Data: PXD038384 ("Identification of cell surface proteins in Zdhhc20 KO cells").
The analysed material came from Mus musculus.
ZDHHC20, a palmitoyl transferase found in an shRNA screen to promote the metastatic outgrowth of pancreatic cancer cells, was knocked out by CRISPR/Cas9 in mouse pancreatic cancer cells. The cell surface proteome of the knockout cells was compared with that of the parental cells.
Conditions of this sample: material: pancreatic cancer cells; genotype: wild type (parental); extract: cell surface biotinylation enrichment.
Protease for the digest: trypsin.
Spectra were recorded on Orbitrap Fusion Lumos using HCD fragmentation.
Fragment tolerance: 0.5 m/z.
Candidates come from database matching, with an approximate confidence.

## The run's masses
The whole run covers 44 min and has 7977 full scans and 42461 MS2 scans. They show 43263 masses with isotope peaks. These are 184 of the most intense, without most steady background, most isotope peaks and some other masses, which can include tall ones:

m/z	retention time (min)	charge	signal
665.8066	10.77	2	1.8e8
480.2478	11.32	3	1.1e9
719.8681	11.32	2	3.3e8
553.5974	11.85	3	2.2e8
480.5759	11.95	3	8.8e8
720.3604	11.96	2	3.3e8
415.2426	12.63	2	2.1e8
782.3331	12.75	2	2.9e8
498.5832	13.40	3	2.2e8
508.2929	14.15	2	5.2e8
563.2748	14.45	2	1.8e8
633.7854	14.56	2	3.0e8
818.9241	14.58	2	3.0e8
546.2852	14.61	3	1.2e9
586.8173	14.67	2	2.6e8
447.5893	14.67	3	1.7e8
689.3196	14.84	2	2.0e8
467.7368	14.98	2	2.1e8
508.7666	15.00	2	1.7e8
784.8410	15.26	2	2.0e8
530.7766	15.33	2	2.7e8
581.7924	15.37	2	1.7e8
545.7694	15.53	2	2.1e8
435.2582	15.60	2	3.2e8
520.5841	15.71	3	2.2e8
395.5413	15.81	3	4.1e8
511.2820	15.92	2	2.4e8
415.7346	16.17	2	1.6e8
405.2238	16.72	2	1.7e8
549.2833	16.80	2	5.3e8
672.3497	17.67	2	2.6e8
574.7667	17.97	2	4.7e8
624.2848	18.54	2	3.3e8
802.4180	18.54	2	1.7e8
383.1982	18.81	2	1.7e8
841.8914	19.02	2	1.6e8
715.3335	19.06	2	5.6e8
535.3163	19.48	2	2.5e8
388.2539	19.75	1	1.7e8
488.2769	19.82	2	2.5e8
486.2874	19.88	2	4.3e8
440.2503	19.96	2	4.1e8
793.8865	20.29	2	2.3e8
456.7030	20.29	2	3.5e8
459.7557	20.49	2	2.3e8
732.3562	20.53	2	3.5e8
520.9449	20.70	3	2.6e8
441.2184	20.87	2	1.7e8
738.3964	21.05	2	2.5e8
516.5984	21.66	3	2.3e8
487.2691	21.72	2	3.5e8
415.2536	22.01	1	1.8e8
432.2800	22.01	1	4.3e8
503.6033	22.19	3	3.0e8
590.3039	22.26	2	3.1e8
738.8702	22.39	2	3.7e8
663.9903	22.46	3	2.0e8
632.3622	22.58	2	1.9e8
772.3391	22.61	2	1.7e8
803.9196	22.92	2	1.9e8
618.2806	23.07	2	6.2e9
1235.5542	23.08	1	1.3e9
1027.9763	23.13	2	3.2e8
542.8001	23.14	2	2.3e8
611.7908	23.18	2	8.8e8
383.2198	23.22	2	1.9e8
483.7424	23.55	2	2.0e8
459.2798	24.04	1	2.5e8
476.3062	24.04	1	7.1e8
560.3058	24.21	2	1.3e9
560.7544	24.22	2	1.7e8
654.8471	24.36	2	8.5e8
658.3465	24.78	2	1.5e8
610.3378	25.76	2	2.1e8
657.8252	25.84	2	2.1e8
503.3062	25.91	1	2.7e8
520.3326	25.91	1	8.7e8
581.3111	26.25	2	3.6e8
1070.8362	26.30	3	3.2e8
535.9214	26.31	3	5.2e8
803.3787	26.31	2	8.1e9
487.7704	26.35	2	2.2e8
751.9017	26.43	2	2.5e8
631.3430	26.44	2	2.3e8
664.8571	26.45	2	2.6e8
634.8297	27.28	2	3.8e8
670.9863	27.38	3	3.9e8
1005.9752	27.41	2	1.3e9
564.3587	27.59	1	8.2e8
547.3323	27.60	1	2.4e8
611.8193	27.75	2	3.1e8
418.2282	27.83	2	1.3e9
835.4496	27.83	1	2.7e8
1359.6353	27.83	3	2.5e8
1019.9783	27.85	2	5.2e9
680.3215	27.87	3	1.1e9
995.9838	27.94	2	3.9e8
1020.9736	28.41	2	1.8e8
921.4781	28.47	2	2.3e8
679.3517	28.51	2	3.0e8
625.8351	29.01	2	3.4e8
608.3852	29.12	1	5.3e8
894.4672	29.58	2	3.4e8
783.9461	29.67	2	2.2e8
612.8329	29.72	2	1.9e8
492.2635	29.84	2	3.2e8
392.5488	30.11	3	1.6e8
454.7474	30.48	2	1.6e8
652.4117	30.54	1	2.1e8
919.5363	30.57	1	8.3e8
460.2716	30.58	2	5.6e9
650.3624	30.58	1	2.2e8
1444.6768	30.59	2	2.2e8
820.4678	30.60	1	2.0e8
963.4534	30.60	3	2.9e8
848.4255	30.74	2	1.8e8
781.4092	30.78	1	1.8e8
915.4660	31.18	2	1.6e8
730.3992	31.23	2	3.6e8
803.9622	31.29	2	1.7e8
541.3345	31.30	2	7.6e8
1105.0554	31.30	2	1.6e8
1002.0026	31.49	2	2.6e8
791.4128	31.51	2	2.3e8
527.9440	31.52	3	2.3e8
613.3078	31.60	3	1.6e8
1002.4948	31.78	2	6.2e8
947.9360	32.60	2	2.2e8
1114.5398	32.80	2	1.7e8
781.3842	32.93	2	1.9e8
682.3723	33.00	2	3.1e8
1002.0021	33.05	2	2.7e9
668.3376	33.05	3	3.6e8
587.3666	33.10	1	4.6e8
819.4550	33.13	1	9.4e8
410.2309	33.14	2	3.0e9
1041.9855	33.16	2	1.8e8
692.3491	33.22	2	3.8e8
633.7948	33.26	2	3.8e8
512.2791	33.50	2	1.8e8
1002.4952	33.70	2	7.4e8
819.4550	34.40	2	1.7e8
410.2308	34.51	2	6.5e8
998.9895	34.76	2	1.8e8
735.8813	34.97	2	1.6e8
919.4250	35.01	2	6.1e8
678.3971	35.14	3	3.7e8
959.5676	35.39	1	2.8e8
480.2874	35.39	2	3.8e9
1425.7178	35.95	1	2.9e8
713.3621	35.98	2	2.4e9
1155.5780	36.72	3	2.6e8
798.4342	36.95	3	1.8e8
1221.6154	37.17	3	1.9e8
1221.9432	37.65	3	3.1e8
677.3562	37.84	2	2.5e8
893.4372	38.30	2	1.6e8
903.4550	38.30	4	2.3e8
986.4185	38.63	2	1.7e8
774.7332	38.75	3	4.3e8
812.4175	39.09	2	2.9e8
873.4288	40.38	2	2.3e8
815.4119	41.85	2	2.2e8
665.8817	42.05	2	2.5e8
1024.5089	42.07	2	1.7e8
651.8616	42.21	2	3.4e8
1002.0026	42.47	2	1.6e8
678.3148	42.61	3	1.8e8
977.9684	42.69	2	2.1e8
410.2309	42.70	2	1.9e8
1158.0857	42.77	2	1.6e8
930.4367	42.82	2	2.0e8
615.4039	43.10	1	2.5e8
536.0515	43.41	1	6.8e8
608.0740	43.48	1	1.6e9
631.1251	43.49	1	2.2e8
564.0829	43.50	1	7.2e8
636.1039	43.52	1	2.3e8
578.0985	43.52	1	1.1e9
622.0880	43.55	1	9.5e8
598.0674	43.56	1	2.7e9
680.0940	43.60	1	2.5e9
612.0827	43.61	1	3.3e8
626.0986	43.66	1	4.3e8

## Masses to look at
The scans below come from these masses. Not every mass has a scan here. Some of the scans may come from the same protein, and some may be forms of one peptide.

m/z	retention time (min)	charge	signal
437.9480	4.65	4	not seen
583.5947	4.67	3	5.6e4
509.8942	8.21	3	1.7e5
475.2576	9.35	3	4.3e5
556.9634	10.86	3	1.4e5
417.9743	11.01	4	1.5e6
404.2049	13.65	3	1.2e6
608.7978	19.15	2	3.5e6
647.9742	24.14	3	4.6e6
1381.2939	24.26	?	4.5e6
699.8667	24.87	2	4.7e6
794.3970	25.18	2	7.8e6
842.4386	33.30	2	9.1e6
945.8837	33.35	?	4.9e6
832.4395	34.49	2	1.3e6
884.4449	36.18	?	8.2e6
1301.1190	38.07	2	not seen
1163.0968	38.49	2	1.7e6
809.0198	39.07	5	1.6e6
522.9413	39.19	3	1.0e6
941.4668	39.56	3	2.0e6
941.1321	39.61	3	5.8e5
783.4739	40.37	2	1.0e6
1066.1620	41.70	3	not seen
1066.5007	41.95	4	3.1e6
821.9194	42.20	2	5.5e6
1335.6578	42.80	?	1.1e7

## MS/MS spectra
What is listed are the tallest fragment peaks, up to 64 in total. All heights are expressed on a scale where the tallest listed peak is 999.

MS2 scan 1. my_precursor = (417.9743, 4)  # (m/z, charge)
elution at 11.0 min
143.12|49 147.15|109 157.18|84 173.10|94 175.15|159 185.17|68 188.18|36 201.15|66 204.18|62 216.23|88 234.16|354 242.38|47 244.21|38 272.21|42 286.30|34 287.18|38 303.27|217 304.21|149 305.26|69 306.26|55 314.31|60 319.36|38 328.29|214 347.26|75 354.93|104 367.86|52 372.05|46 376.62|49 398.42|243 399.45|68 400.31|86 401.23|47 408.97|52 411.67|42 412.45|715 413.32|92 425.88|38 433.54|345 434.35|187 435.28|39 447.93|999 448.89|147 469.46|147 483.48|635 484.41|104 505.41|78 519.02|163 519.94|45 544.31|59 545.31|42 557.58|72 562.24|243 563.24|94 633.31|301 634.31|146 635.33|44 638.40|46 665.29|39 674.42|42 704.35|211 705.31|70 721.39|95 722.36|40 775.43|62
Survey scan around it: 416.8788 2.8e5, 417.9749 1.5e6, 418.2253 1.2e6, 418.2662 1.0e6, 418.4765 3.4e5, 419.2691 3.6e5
Putative peptide: RRAVATPAAAAAEEER
Confidence: 99%
From: Large neutral amino acids transporter small subunit 1 (Slc7a5, Q9Z127)
Assigned peaks: 157.18 (y1-H2O or b2++); 175.15 (y1); 287.18 (y2-NH3); 304.21 (y2); 328.29 (b6++); 412.45 (b8++); 447.93 (b9++); 483.48 (b10++); 519.02 (b11++); 544.31 (y4-H2O); 562.24 (y4); 563.24 (y4 isotope); 633.31 (y5); 634.31 (y5 isotope); 638.40 (b6-NH3); 704.35 (y6); 705.31 (y6 isotope); 775.43 (y7)

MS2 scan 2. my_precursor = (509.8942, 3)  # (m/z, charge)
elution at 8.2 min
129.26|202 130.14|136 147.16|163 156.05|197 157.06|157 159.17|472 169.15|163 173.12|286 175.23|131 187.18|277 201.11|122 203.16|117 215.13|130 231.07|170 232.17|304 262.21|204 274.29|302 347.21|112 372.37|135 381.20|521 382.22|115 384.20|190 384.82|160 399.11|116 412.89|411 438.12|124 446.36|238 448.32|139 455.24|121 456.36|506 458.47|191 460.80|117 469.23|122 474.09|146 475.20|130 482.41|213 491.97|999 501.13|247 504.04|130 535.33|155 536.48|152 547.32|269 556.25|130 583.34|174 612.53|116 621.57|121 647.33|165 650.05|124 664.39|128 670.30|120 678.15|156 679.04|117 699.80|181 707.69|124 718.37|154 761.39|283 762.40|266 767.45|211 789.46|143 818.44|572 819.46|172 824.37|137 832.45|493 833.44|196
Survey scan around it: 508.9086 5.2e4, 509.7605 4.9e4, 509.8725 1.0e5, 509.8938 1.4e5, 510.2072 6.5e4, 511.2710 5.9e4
Putative peptide: EGTEEASGPSHVDGR
Confidence: 99%
From: Tight junction-associated protein 1 (Tjap1, Q9DCD5)
Assigned peaks: 159.17 (a2); 169.15 (b2-H2O); 175.23 (y1); 187.18 (b2); 232.17 (y2); 347.21 (y3); 381.20 (b8++); 384.20 (y7++); 412.89 (y8++); 446.36 (y4); 456.36 (y9++); 491.97 (y10++); 556.25 (y11++); 583.34 (y5); 670.30 (y6); 699.80 (y14++); 761.39 (b8); 767.45 (y7)

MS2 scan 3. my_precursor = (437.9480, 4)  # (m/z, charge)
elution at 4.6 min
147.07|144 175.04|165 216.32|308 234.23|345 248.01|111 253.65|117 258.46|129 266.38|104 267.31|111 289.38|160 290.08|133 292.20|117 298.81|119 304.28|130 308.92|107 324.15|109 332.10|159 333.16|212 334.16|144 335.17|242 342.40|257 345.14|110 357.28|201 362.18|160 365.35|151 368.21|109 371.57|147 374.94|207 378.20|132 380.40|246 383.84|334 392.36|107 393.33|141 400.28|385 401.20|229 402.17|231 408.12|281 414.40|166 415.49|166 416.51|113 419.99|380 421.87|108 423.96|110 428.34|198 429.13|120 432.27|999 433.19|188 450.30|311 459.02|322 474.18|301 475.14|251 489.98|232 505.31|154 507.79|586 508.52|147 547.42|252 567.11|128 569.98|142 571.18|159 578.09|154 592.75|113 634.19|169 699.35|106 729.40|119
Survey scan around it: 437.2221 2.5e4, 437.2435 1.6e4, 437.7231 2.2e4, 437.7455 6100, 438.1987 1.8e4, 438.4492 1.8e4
Putative peptide: GRGHSTSTDDTSDPTSK
Confidence: 99%
From: Carboxypeptidase D (Cpd, O89001)
Assigned peaks: 147.07 (y1); 234.23 (y2); 298.81 (b6++); 335.17 (y3); 342.40 (b7++); 383.84 (b8-H2O++); 408.12 (b4); 432.27 (y4); 433.19 (y4 isotope); 450.30 (b9++); 507.79 (b10++); 547.42 (y5); 634.19 (y6)

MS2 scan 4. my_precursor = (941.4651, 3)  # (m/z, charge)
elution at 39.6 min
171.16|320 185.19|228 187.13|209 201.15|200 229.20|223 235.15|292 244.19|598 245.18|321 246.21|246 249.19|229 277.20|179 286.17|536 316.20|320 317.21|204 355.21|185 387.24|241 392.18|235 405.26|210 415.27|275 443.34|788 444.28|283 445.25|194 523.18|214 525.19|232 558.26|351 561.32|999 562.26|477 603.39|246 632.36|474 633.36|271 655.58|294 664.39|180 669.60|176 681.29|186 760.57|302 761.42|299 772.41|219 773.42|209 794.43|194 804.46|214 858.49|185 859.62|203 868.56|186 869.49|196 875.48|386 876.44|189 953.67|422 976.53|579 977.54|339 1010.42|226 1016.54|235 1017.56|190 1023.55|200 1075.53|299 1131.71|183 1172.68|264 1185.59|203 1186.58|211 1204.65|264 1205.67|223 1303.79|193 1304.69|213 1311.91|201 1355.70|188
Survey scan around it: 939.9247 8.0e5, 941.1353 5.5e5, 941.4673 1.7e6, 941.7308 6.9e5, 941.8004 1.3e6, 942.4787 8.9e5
Putative peptide: GLDFEAQDQHTLYVEVTNEAPFAVK as its M+1 isotope
Confidence: 99%
From: Cadherin-3 (Cdh3, P10287)
Assigned peaks: 171.16 (b2); 229.20 (y2-NH3); 246.21 (y2); 286.17 (b3); 405.26 (a4); 415.27 (b4-H2O); 561.32 (y5); 632.36 (y6); 858.49 (y8-NH3); 875.48 (y8); 976.53 (y9); 977.54 (y9 isotope); 1075.53 (y10); 1204.65 (y11); 1205.67 (y11 isotope); 1303.79 (y12); 1355.70 (b12)

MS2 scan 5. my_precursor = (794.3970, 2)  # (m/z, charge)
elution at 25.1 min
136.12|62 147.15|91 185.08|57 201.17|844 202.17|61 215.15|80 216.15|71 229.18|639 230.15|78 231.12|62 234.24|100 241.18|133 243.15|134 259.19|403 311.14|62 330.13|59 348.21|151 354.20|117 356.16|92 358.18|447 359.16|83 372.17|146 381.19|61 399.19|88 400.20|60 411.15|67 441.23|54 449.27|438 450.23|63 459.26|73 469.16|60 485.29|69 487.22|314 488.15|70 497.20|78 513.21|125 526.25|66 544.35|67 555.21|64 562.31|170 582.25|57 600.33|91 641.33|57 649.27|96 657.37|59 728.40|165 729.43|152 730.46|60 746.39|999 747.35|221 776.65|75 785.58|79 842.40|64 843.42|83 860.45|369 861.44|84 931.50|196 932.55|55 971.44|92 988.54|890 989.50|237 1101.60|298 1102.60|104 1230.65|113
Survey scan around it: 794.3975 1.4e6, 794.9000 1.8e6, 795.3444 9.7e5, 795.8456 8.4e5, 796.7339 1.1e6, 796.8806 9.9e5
Putative peptide: DLEELGANPSLTNSK
Confidence: 99%
From: Dual E2 ubiquitin-conjugating enzyme/E3 ubiquitin-protein ligase BIRC6 (Birc6, O88738)
Assigned peaks: 147.15 (y1); 201.17 (a2); 229.18 (b2); 234.24 (y2); 348.21 (y3); 358.18 (b3); 359.16 (b3 isotope); 449.27 (y4); 450.23 (y4 isotope); 459.26 (a4); 469.16 (b4-H2O); 487.22 (b4); 488.15 (b4 isotope); 544.35 (y5-H2O); 562.31 (y5); 582.25 (b5-H2O); 600.33 (b5); 649.27 (y6); 657.37 (b6); 728.40 (b7); 746.39 (y7); 747.35 (y7 isotope); 785.58 (precursor-H2O++); 842.40 (b8); 843.42 (y8-NH3); 860.45 (y8); 861.44 (y8 isotope); 931.50 (y9); 932.55 (y9 isotope); 971.44 (y10-NH3); 988.54 (y10); 989.50 (y10 isotope); 1101.60 (y11); 1102.60 (y11 isotope); 1230.65 (y12)

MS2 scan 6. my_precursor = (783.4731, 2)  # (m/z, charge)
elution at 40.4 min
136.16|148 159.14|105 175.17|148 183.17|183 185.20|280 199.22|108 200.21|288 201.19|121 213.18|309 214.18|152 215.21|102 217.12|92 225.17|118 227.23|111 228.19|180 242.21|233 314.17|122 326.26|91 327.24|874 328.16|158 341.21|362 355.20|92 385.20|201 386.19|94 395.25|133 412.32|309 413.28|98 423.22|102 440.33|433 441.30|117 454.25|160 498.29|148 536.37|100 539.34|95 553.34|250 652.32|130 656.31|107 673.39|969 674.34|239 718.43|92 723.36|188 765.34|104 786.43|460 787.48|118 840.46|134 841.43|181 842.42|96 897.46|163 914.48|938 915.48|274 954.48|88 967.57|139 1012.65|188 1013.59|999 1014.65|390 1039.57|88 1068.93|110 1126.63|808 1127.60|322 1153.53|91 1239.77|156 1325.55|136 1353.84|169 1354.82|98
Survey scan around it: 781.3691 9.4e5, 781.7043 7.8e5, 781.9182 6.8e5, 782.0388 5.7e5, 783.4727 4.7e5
Putative peptide: LVNILVQLPLSSNR
Confidence: 99%
From: Dual E2 ubiquitin-conjugating enzyme/E3 ubiquitin-protein ligase BIRC6 (Birc6, O88738)
Assigned peaks: 175.17 (y1); 185.20 (a2); 213.18 (b2); 327.24 (b3); 412.32 (a4); 423.22 (b4-NH3); 440.33 (b4); 441.30 (b4 isotope); 536.37 (b5-NH3); 553.34 (b5); 652.32 (b6); 656.31 (y6-NH3); 673.39 (y6); 674.34 (y6 isotope); 786.43 (y7); 787.48 (y7 isotope); 897.46 (y8-NH3); 914.48 (y8); 915.48 (y8 isotope); 1013.59 (y9); 1014.65 (y9 isotope); 1126.63 (y10); 1127.60 (y10 isotope); 1239.77 (y11); 1353.84 (y12); 1354.82 (y12 isotope)

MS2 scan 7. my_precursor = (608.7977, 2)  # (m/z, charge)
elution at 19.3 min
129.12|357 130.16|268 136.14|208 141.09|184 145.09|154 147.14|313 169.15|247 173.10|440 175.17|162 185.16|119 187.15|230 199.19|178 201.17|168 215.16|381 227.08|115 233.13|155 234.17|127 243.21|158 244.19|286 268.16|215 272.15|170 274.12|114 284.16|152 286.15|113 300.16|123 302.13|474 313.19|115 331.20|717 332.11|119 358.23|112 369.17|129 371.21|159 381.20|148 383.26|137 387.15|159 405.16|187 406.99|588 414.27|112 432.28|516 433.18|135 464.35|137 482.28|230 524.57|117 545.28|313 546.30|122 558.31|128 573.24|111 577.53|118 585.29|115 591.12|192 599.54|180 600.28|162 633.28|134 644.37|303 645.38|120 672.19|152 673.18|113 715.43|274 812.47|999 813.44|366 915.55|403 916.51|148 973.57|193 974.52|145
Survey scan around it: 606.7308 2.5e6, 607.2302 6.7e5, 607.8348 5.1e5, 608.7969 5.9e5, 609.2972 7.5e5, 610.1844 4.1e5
Putative peptide: DGECPAVITPSK
Confidence: 99%
From: Choline transporter-like protein 2 (Slc44a2, Q8BY89)
Assigned peaks: 129.12 (y1-H2O); 145.09 (a2); 147.14 (y1); 173.10 (b2); 234.17 (y2); 274.12 (a3); 284.16 (b3-H2O); 302.13 (b3); 313.19 (y3-H2O); 331.20 (y3); 358.23 (y7++); 387.15 (b4-H2O); 405.16 (b4); 406.99 (y8++); 414.27 (y4-H2O); 432.28 (y4); 433.18 (y4 isotope); 545.28 (y5); 546.30 (y5 isotope); 573.24 (b6); 644.37 (y6); 645.38 (y6 isotope); 672.19 (b7); 715.43 (y7); 812.47 (y8); 813.44 (y8 isotope); 915.55 (y9); 916.51 (y9 isotope)

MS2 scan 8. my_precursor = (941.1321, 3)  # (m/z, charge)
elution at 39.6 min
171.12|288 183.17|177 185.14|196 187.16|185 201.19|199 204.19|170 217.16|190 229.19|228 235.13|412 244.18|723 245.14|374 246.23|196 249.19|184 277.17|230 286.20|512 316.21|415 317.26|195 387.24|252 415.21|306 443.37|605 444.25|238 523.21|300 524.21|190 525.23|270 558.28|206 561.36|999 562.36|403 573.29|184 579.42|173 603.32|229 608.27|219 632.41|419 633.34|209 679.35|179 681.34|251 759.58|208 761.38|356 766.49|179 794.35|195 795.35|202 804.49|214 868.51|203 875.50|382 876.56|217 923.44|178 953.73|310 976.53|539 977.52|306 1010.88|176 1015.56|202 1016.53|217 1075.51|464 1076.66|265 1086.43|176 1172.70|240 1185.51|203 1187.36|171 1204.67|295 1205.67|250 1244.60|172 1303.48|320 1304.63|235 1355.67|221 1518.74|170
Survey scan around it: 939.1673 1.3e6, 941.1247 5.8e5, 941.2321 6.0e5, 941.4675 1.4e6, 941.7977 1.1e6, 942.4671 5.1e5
Putative peptide: GLDFEAQDQHTLYVEVTNEAPFAVK
Confidence: 99%
From: Cadherin-3 (Cdh3, P10287)
Assigned peaks: 171.12 (b2); 217.16 (b4++); 229.19 (y2-NH3); 246.23 (y2); 286.20 (b3); 317.26 (y3); 415.21 (b4-H2O); 561.36 (y5); 632.41 (y6); 761.38 (b7 or y7); 875.50 (y8); 876.56 (y8 isotope); 923.44 (b16++); 976.53 (y9); 977.52 (y9 isotope); 1075.51 (y10); 1076.66 (y10 isotope); 1204.67 (y11); 1205.67 (y11 isotope); 1355.67 (b12); 1518.74 (b13)

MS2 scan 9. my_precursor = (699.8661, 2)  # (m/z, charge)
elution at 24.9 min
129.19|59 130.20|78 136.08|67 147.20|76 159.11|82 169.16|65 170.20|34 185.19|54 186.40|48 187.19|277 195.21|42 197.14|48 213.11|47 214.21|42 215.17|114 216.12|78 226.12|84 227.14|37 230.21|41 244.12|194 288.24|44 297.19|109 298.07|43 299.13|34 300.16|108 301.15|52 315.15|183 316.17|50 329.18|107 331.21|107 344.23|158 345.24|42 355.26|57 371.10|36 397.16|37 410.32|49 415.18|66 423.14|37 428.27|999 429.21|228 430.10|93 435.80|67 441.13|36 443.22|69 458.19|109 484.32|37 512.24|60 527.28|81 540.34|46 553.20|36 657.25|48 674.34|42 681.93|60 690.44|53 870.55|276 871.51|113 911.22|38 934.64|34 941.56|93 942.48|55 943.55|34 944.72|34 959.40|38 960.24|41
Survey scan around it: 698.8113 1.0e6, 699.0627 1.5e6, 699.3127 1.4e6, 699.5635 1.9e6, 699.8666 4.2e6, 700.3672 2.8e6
Putative peptide: DVNEAPVFVPPSK
Confidence: 98%
From: Cadherin-3 (Cdh3, P10287)
Assigned peaks: 129.19 (y1-H2O); 130.20 (y1-NH3); 147.20 (y1); 187.19 (a2); 197.14 (b2-H2O); 215.17 (b2); 329.18 (b3); 331.21 (y3); 410.32 (y4-H2O); 428.27 (y4); 429.21 (y4 isotope); 435.80 (y8++); 441.13 (b4-NH3); 458.19 (b4); 512.24 (b5-NH3); 527.28 (y5); 674.34 (y6); 870.55 (y8); 871.51 (y8 isotope); 941.56 (y9); 942.48 (y9 isotope)

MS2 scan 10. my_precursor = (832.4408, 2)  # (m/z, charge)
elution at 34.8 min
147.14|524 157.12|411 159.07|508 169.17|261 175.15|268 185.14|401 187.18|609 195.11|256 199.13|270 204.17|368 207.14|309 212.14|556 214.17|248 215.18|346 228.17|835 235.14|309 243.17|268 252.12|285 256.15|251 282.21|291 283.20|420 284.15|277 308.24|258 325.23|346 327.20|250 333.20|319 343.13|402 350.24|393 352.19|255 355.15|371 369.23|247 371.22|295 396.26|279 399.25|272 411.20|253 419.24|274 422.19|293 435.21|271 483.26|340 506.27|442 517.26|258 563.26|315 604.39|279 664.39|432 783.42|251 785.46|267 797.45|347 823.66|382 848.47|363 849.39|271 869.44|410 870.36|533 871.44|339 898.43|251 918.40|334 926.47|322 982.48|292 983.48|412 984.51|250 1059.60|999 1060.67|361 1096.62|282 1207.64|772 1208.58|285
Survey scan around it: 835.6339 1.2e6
Putative peptide: GVAYDVPNAIFLEQK
Confidence: 80%
From: Lanosterol 14-alpha demethylase (Cyp51a1, Q8K0C4), if the peptide is right
Assigned peaks: 147.14 (y1); 157.12 (b2); 228.17 (b3); 506.27 (b5); 517.26 (y4); 664.39 (y5); 823.66 (precursor-H2O++); 848.47 (y7); 869.44 (b9-H2O); 982.48 (b10-H2O); 1059.60 (y9); 1060.67 (y9 isotope)

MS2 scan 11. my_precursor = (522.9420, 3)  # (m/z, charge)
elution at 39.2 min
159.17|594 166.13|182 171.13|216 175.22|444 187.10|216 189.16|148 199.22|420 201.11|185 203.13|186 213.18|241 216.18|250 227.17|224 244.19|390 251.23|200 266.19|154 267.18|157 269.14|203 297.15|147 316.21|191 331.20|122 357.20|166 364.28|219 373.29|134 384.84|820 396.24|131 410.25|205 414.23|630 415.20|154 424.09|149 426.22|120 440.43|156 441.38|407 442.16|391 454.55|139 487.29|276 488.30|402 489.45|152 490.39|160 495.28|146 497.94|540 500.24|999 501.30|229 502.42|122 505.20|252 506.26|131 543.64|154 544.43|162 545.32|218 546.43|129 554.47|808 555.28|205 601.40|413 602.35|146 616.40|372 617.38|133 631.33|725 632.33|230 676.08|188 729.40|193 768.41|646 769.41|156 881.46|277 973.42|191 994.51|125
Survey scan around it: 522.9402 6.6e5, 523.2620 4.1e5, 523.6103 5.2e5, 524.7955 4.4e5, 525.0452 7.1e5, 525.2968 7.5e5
Putative peptide: ESGWLLLHMPLDR
Confidence: 99%
From: Cadherin-3 (Cdh3, P10287)
Assigned peaks: 159.17 (W immonium); 175.22 (y1); 189.16 (a2); 316.21 (y5++); 384.84 (y6++); 441.38 (y7++); 497.94 (y8++); 500.24 (y4); 501.30 (y4 isotope); 545.32 (a5 or y9-H2O++); 554.47 (y9++); 631.33 (y5); 632.33 (y5 isotope); 676.08 (y11++); 768.41 (y6); 769.41 (y6 isotope); 881.46 (y7); 994.51 (y8)

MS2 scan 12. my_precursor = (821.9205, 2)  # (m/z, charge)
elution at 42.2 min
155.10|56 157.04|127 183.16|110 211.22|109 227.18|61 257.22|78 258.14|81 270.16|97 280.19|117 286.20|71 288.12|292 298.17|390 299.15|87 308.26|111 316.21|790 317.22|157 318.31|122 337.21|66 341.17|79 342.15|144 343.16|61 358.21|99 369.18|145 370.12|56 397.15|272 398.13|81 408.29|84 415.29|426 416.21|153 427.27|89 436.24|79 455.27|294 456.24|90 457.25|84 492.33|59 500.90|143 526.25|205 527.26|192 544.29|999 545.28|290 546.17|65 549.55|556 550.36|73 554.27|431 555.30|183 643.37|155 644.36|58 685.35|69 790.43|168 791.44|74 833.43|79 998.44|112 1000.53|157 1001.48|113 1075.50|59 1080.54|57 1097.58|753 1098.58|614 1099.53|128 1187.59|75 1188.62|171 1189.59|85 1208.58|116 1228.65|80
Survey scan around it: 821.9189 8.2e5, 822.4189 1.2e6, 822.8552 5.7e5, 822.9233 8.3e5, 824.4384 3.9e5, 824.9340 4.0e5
Putative peptide: EWVMPPIFVPENGK
Confidence: 99%
From: Cadherin-3 (Cdh3, P10287)
Assigned peaks: 288.12 (a2); 298.17 (b2-H2O); 316.21 (b2); 397.15 (b3-H2O); 398.13 (b3-H2O isotope); 415.29 (b3); 416.21 (b3 isotope); 500.90 (y9++); 526.25 (y5-H2O); 544.29 (y5); 545.28 (y5 isotope); 549.55 (y10++); 643.37 (y6 or b5); 790.43 (y7); 791.44 (y7 isotope); 1000.53 (y9 or b8); 1080.54 (y10-NH3); 1097.58 (y10); 1098.58 (y10 isotope); 1228.65 (y11)

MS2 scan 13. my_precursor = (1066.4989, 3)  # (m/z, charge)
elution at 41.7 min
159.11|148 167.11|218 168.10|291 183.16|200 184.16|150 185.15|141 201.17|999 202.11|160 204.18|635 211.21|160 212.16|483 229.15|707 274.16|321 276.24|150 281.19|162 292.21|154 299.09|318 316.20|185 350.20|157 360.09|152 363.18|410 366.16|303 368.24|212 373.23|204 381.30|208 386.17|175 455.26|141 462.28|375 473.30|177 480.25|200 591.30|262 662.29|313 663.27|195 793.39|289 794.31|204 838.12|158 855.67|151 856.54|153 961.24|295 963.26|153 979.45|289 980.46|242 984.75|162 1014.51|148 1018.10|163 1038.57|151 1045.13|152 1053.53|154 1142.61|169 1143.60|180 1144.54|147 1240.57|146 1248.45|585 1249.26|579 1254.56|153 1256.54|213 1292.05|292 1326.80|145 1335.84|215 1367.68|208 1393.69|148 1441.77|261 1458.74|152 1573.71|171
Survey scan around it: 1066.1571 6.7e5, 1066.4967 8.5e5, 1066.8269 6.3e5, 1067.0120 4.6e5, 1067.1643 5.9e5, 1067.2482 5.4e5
Putative peptide: DLSPNSSPFQAQLTHDSDIYWMAEVSEK as its M+2 isotope
Confidence: 80%
Also possible: DLSPNSSPFQAQ[Deamidated]LTHDSDIYWMAEVSEK as its M+1 isotope - 5%
From: Cadherin-3 (Cdh3, P10287)
Assigned peaks (first sequence): 159.11 (W immonium); 201.17 (a2); 211.21 (b2-H2O); 229.15 (b2); 276.24 (y2); 316.20 (b3); 363.18 (y3); 462.28 (y4); 591.30 (y5); 662.29 (y6); 793.39 (y7); 979.45 (y8); 1142.61 (y9); 1248.45 (y21++); 1254.56 (b12-H2O); 1292.05 (y22++); 1367.68 (b13-H2O or b24++)

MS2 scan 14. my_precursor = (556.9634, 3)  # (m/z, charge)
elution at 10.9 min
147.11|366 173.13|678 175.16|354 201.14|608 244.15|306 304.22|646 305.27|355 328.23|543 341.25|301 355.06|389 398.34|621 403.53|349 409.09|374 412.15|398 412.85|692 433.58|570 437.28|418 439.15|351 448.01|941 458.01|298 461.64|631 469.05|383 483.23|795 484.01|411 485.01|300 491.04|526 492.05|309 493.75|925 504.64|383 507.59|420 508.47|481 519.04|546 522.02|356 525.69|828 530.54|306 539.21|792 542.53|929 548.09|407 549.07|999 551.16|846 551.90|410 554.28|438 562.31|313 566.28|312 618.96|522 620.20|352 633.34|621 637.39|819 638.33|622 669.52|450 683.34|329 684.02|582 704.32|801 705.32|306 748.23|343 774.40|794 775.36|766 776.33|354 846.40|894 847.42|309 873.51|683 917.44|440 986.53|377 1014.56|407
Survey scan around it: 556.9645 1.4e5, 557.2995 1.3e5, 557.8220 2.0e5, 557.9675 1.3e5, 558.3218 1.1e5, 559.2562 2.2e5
Same neutral mass as scan 1, at another charge and at about the same time. The peaks in common include that scan's b9++, b11++, y1, y2, y4, y5, y6 and y7.
Putative peptide: RRAVATPAAAAAEEER
Confidence: 99%
From: Large neutral amino acids transporter small subunit 1 (Slc7a5, Q9Z127)
Assigned peaks: 175.16 (y1); 304.22 (y2); 328.23 (b6++); 448.01 (b9++); 483.23 (b4 or b10++); 519.04 (b11++); 551.16 (precursor-H2O+++); 554.28 (b12++ or b5); 562.31 (y4); 618.96 (b13++); 633.34 (y5); 683.34 (b14++); 704.32 (y6); 705.32 (y6 isotope); 775.36 (y7); 776.33 (y7 isotope); 846.40 (y8); 847.42 (y8 isotope); 917.44 (y9); 1014.56 (y10)

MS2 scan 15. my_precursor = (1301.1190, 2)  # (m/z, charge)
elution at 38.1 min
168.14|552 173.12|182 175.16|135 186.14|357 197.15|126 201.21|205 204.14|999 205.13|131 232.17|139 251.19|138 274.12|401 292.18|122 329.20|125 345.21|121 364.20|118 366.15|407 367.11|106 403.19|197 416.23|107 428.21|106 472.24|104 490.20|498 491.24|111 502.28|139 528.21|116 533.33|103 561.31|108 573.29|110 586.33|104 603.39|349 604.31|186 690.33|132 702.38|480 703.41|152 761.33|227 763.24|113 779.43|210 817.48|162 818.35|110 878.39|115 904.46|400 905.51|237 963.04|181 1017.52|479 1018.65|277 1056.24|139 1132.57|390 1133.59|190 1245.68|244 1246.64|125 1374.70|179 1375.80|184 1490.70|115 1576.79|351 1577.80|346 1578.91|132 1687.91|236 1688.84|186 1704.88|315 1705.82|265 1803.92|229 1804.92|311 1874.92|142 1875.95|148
Putative peptide: TVYSSSTAVQSDEIDLSDVLSGNGR as its M+1 isotope
Confidence: 98%
From: Dual E2 ubiquitin-conjugating enzyme/E3 ubiquitin-protein ligase BIRC6 (Birc6, O88738)
Assigned peaks: 173.12 (a2); 175.16 (y1); 201.21 (b2); 232.17 (y2); 329.20 (y3-NH3); 364.20 (b3); 403.19 (y4); 472.24 (y5-H2O); 490.20 (y5); 491.24 (y5 isotope); 586.33 (y6-NH3); 603.39 (y6); 702.38 (y7); 703.41 (y7 isotope); 779.43 (b8-H2O); 817.48 (y8); 818.35 (y8 isotope); 878.39 (b9-H2O); 904.46 (y9); 905.51 (y9 isotope); 1017.52 (y10); 1018.65 (y10 isotope); 1132.57 (y11); 1133.59 (y11 isotope); 1245.68 (y12); 1246.64 (y12 isotope); 1374.70 (y13); 1375.80 (y13 isotope); 1576.79 (y15); 1577.80 (y15 isotope); 1704.88 (y16); 1705.82 (y16 isotope); 1803.92 (y17); 1804.92 (y17 isotope); 1874.92 (y18); 1875.95 (y18 isotope)

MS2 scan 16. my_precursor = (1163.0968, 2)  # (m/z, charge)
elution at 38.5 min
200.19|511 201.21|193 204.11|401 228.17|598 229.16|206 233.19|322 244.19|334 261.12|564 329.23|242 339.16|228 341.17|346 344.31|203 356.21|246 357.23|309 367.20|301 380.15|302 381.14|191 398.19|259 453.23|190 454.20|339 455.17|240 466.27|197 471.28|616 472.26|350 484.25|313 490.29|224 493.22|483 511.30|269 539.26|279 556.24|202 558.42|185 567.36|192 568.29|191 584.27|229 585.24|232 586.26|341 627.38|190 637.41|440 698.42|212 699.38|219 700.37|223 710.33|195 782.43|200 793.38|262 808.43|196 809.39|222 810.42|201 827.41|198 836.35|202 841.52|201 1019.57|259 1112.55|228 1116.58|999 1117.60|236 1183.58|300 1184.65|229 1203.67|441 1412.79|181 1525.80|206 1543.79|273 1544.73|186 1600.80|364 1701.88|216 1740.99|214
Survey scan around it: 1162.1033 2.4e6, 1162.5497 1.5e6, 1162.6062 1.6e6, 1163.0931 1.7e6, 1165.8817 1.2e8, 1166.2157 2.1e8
Putative peptide: IFYSITGPGADSPPEGVFTIEK
Confidence: 90%
From: Cadherin-3 (Cdh3, P10287)
Assigned peaks: 233.19 (a2); 261.12 (b2); 490.29 (y4); 493.22 (b4-H2O); 511.30 (b4); 637.41 (y5); 782.43 (b7); 793.38 (y7); 1019.57 (y9); 1116.58 (y10); 1117.60 (y10 isotope); 1203.67 (y11); 1525.80 (y15-H2O); 1543.79 (y15); 1544.73 (y15 isotope); 1600.80 (y16); 1701.88 (y17)

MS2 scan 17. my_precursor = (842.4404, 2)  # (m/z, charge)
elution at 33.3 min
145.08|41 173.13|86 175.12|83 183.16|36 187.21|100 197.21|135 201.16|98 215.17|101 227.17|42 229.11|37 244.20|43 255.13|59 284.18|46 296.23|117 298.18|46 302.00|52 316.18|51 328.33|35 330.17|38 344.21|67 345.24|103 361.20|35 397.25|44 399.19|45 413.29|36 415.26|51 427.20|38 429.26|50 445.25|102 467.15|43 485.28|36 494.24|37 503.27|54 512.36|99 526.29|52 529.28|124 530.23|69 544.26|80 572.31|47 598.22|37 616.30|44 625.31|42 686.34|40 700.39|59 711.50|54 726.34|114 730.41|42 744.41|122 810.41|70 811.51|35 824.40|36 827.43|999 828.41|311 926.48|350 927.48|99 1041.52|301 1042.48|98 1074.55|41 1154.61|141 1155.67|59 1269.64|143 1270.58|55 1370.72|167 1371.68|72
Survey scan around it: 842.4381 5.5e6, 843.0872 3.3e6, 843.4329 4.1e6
Putative peptide: LTVTDLDVPNSPAWR
Confidence: 99%
From: Cadherin-3 (Cdh3, P10287)
Assigned peaks: 175.12 (y1); 187.21 (a2); 197.21 (b2-H2O); 215.17 (b2); 296.23 (b3-H2O); 344.21 (y2-NH3); 361.20 (y2); 397.25 (b4-H2O); 529.28 (y4); 598.22 (y5-H2O); 616.30 (y5); 625.31 (b6-H2O); 726.34 (y13-H2O++); 730.41 (y6); 810.41 (y7-NH3); 811.51 (y7-NH3 isotope); 827.43 (y7); 828.41 (y7 isotope); 926.48 (y8); 927.48 (y8 isotope); 1041.52 (y9); 1042.48 (y9 isotope); 1154.61 (y10); 1269.64 (y11); 1270.58 (y11 isotope); 1370.72 (y12); 1371.68 (y12 isotope)

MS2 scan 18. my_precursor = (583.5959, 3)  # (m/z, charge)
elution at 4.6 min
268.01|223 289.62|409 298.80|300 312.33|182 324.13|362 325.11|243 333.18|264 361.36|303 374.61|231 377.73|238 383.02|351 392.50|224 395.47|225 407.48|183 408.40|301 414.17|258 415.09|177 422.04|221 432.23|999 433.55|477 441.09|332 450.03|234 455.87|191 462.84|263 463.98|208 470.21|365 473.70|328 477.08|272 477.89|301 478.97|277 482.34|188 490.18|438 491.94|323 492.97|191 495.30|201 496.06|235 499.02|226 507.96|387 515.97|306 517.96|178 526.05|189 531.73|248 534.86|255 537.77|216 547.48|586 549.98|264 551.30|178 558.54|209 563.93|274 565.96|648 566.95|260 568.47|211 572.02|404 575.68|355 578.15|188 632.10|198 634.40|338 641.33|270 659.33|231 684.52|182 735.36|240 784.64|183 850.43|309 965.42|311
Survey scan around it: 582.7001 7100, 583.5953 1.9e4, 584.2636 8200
Same neutral mass as scan 3, at another charge and at about the same time. Shared peaks include scan 3's b4, b6++, b10++, y4, y5 and y6.
Putative peptide: GRGHSTSTDDTSDPTSK
Confidence: 99%
From: Carboxypeptidase D (Cpd, O89001)
Assigned peaks: 298.80 (b6++); 408.40 (b4); 432.23 (y4); 495.30 (b5); 507.96 (b10++); 547.48 (y5); 558.54 (b11++); 634.40 (y6); 659.33 (b13++); 735.36 (y7); 850.43 (y8); 965.42 (y9)

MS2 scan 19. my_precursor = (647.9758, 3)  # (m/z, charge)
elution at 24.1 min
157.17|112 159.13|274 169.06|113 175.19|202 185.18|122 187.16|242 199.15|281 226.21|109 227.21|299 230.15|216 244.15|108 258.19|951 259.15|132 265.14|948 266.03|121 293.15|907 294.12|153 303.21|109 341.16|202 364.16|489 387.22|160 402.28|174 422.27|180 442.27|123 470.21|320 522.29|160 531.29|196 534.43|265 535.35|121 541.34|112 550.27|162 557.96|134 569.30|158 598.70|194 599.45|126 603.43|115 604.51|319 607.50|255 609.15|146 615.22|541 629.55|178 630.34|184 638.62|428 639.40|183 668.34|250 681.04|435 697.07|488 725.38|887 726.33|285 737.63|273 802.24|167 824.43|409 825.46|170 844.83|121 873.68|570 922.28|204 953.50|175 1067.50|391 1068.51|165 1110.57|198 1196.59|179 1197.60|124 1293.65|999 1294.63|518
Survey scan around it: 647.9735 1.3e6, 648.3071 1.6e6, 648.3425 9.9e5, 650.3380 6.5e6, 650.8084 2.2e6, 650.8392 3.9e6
Putative peptide: YEAWVPENEVGHEVQR
Confidence: 99%
From: Cadherin-3 (Cdh3, P10287)
Assigned peaks: 157.17 (y1-H2O); 159.13 (W immonium); 175.19 (y1); 265.14 (a2); 293.15 (b2); 303.21 (y2); 364.16 (b3); 402.28 (y3); 531.29 (y4); 534.43 (y9++); 550.27 (b4); 598.70 (y10++); 609.15 (b10++); 668.34 (y5); 697.07 (y12++); 725.38 (y6); 726.33 (y6 isotope); 824.43 (y7); 953.50 (y8); 1067.50 (y9); 1068.51 (y9 isotope); 1196.59 (y10); 1197.60 (y10 isotope); 1293.65 (y11); 1294.63 (y11 isotope)

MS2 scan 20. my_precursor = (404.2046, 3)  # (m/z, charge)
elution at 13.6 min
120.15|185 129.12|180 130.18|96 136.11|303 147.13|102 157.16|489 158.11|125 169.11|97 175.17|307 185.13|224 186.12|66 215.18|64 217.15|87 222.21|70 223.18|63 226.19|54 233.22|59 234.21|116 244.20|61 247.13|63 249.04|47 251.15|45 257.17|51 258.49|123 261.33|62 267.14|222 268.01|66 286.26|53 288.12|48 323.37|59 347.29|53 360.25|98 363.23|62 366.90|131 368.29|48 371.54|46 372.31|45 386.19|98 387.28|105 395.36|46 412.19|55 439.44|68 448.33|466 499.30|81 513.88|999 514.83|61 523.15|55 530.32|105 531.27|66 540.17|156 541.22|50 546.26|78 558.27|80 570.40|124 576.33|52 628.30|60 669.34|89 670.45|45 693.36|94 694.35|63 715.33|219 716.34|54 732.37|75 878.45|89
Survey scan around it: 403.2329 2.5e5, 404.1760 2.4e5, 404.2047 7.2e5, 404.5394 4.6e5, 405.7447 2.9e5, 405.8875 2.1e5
Putative peptide: ALMYSEANRR
Confidence: 99%
From: Dual E2 ubiquitin-conjugating enzyme/E3 ubiquitin-protein ligase BIRC6 (Birc6, O88738)
Assigned peaks: 136.11 (Y immonium); 157.16 (a2); 175.17 (y1); 185.13 (b2); 288.12 (a3); 323.37 (y5++); 366.90 (y6++); 448.33 (y7++); 499.30 (y4-NH3); 513.88 (y8++); 570.40 (y9++); 715.33 (y6-NH3); 716.34 (y6-NH3 isotope); 732.37 (y6); 878.45 (y7-NH3)

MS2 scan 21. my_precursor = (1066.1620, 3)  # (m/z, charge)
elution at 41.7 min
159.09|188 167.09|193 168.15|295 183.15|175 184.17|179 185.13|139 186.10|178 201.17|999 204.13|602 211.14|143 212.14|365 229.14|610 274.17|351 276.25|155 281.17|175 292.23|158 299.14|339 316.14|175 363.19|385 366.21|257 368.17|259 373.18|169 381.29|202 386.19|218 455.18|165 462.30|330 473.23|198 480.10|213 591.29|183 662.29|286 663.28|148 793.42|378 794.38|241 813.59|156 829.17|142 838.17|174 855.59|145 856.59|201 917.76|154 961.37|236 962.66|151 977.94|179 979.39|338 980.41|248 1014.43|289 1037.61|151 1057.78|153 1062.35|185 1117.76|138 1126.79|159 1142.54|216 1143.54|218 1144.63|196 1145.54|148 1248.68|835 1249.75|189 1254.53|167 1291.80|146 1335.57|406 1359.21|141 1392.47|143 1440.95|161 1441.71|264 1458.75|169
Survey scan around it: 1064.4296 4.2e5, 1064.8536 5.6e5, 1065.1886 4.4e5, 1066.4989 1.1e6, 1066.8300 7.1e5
Putative peptide: DLSPNSSPFQAQLTHDSDIYWMAEVSEK as its M+1 isotope
Confidence: 60%
Also possible: DLSPNSSPFQAQ[Deamidated]LTHDSDIYWMAEVSEK - 25%; DLSPNSSPFQ[Deamidated]AQLTHDSDIYWMAEVSEK - 15%
From: Cadherin-3 (Cdh3, P10287)
Assigned peaks (first sequence): 159.09 (W immonium); 201.17 (a2); 211.14 (b2-H2O); 229.14 (b2); 276.25 (y2); 316.14 (b3); 363.19 (y3); 462.30 (y4); 591.29 (y5); 662.29 (y6); 663.28 (y6 isotope); 793.42 (y7); 794.38 (y7 isotope); 855.59 (y14++); 962.66 (y16++); 979.39 (y8); 980.41 (y8 isotope); 1062.35 (y18++); 1142.54 (y9); 1254.53 (b12-H2O); 1291.80 (y22++); 1335.57 (y23++); 1392.47 (y24++); 1440.95 (y25++)

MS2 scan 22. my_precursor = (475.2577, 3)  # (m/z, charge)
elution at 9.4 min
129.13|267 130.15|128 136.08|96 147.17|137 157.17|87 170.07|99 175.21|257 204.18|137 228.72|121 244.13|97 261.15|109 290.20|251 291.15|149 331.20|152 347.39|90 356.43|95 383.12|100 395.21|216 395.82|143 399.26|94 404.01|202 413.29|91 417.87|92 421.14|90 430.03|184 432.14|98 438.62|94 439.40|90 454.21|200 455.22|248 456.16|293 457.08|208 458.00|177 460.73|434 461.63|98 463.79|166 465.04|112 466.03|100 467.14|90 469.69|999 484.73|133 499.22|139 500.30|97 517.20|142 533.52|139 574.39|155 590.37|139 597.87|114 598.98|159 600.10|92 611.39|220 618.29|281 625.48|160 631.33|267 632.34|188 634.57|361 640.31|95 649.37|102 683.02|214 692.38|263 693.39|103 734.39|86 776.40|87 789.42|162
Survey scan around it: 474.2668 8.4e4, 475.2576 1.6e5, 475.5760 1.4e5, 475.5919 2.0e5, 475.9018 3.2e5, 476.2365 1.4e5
Putative peptide: RAMASTPPRPPSR
Confidence: 99%
From: Dual E2 ubiquitin-conjugating enzyme/E3 ubiquitin-protein ligase BIRC6 (Birc6, O88738)
Assigned peaks: 129.13 (a1); 175.21 (y1); 331.20 (a3); 404.01 (y7++); 430.03 (b4); 454.21 (y8++); 456.16 (y4); 484.73 (b9++); 499.22 (b5-H2O); 517.20 (b5); 533.52 (y10++ or b10++); 598.98 (y11++); 618.29 (b6); 625.48 (b12++ or y12-H2O++); 634.57 (y12++)

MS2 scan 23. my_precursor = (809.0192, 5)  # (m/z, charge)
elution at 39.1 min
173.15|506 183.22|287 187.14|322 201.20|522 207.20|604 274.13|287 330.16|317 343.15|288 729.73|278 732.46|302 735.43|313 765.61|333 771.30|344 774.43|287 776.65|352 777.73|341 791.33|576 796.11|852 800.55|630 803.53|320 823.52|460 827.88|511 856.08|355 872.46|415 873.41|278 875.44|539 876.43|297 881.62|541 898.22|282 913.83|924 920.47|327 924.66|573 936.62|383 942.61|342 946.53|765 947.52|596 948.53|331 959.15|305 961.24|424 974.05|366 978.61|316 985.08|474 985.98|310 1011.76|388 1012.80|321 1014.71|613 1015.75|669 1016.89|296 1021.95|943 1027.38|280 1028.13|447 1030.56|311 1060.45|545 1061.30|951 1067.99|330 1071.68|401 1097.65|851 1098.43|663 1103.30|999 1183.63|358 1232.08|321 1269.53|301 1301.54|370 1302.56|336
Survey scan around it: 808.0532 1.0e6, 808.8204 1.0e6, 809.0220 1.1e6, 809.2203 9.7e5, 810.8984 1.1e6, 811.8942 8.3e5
Putative peptide: LSFGDTLQVQNVHGAFNALGGADRLTSNPLASHDYILK as its M+1 isotope
Confidence: 35%
From: Endoplasmic reticulum-Golgi intermediate compartment protein 1 (Ergic1, Q9DC16), if the peptide is right
Assigned peaks: 173.15 (a2); 183.22 (b2-H2O); 201.20 (b2); 729.73 (y13++); 875.44 (y7); 876.43 (y7 isotope); 946.53 (y8); 1014.71 (y19++); 1027.38 (y29+++); 1060.45 (y30+++); 1301.54 (y25++)

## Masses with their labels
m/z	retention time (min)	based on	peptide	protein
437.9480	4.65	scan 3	GRGHSTSTDDTSDPTSK	Cpd
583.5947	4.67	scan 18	GRGHSTSTDDTSDPTSK	Cpd
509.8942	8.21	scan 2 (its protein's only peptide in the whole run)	EGTEEASGPSHVDGR	Tjap1 (rests on one peptide)
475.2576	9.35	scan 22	RAMASTPPRPPSR	Birc6
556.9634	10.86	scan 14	RRAVATPAAAAAEEER	Slc7a5
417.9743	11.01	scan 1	RRAVATPAAAAAEEER	Slc7a5
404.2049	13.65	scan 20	ALMYSEANRR	Birc6
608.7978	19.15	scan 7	DGECPAVITPSK	Slc44a2
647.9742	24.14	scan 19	YEAWVPENEVGHEVQR	Cdh3
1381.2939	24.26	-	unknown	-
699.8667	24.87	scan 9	DVNEAPVFVPPSK	Cdh3
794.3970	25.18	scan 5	DLEELGANPSLTNSK	Birc6
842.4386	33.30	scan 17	LTVTDLDVPNSPAWR	Cdh3
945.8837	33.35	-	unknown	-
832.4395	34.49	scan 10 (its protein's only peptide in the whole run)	GVAYDVPNAIFLEQK (uncertain)	Cyp51a1, if the peptide is right (rests on one peptide)
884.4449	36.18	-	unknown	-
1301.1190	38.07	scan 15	TVYSSSTAVQSDEIDLSDVLSGNGR as its M+1 isotope	Birc6
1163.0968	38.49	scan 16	IFYSITGPGADSPPEGVFTIEK	Cdh3
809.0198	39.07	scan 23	LSFGDTLQVQNVHGAFNALGGADRLTSNPLASHDYILK as its M+1 isotope (only a guess)	Ergic1, if the peptide is right
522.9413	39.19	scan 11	ESGWLLLHMPLDR	Cdh3
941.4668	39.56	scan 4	GLDFEAQDQHTLYVEVTNEAPFAVK as its M+1 isotope	Cdh3
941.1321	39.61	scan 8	GLDFEAQDQHTLYVEVTNEAPFAVK	Cdh3
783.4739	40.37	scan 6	LVNILVQLPLSSNR	Birc6
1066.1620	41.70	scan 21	DLSPNSSPFQAQLTHDSDIYWMAEVSEK as its M+1 isotope (uncertain)	Cdh3
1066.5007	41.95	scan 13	DLSPNSSPFQAQLTHDSDIYWMAEVSEK as its M+2 isotope (uncertain)	Cdh3
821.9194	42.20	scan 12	EWVMPPIFVPENGK	Cdh3
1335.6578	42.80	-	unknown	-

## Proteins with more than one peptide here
- Scans 4, 8, 9, 11, 12, 13, 16, 17, 19 and 21: 8 peptides of Cadherin-3 (Cdh3, P10287). These scans cover residues 100-113, 133-167, 325-355, 387-411, 425-437 and 563-590 of its 822 residues.
- Scans 5, 6, 15, 20 and 22: 5 peptides of Dual E2 ubiquitin-conjugating enzyme/E3 ubiquitin-protein ligase BIRC6 (Birc6, O88738). These scans cover residues 284-293, 537-551, 1524-1548, 2948-2961 and 3949-3961 of its 4882 residues.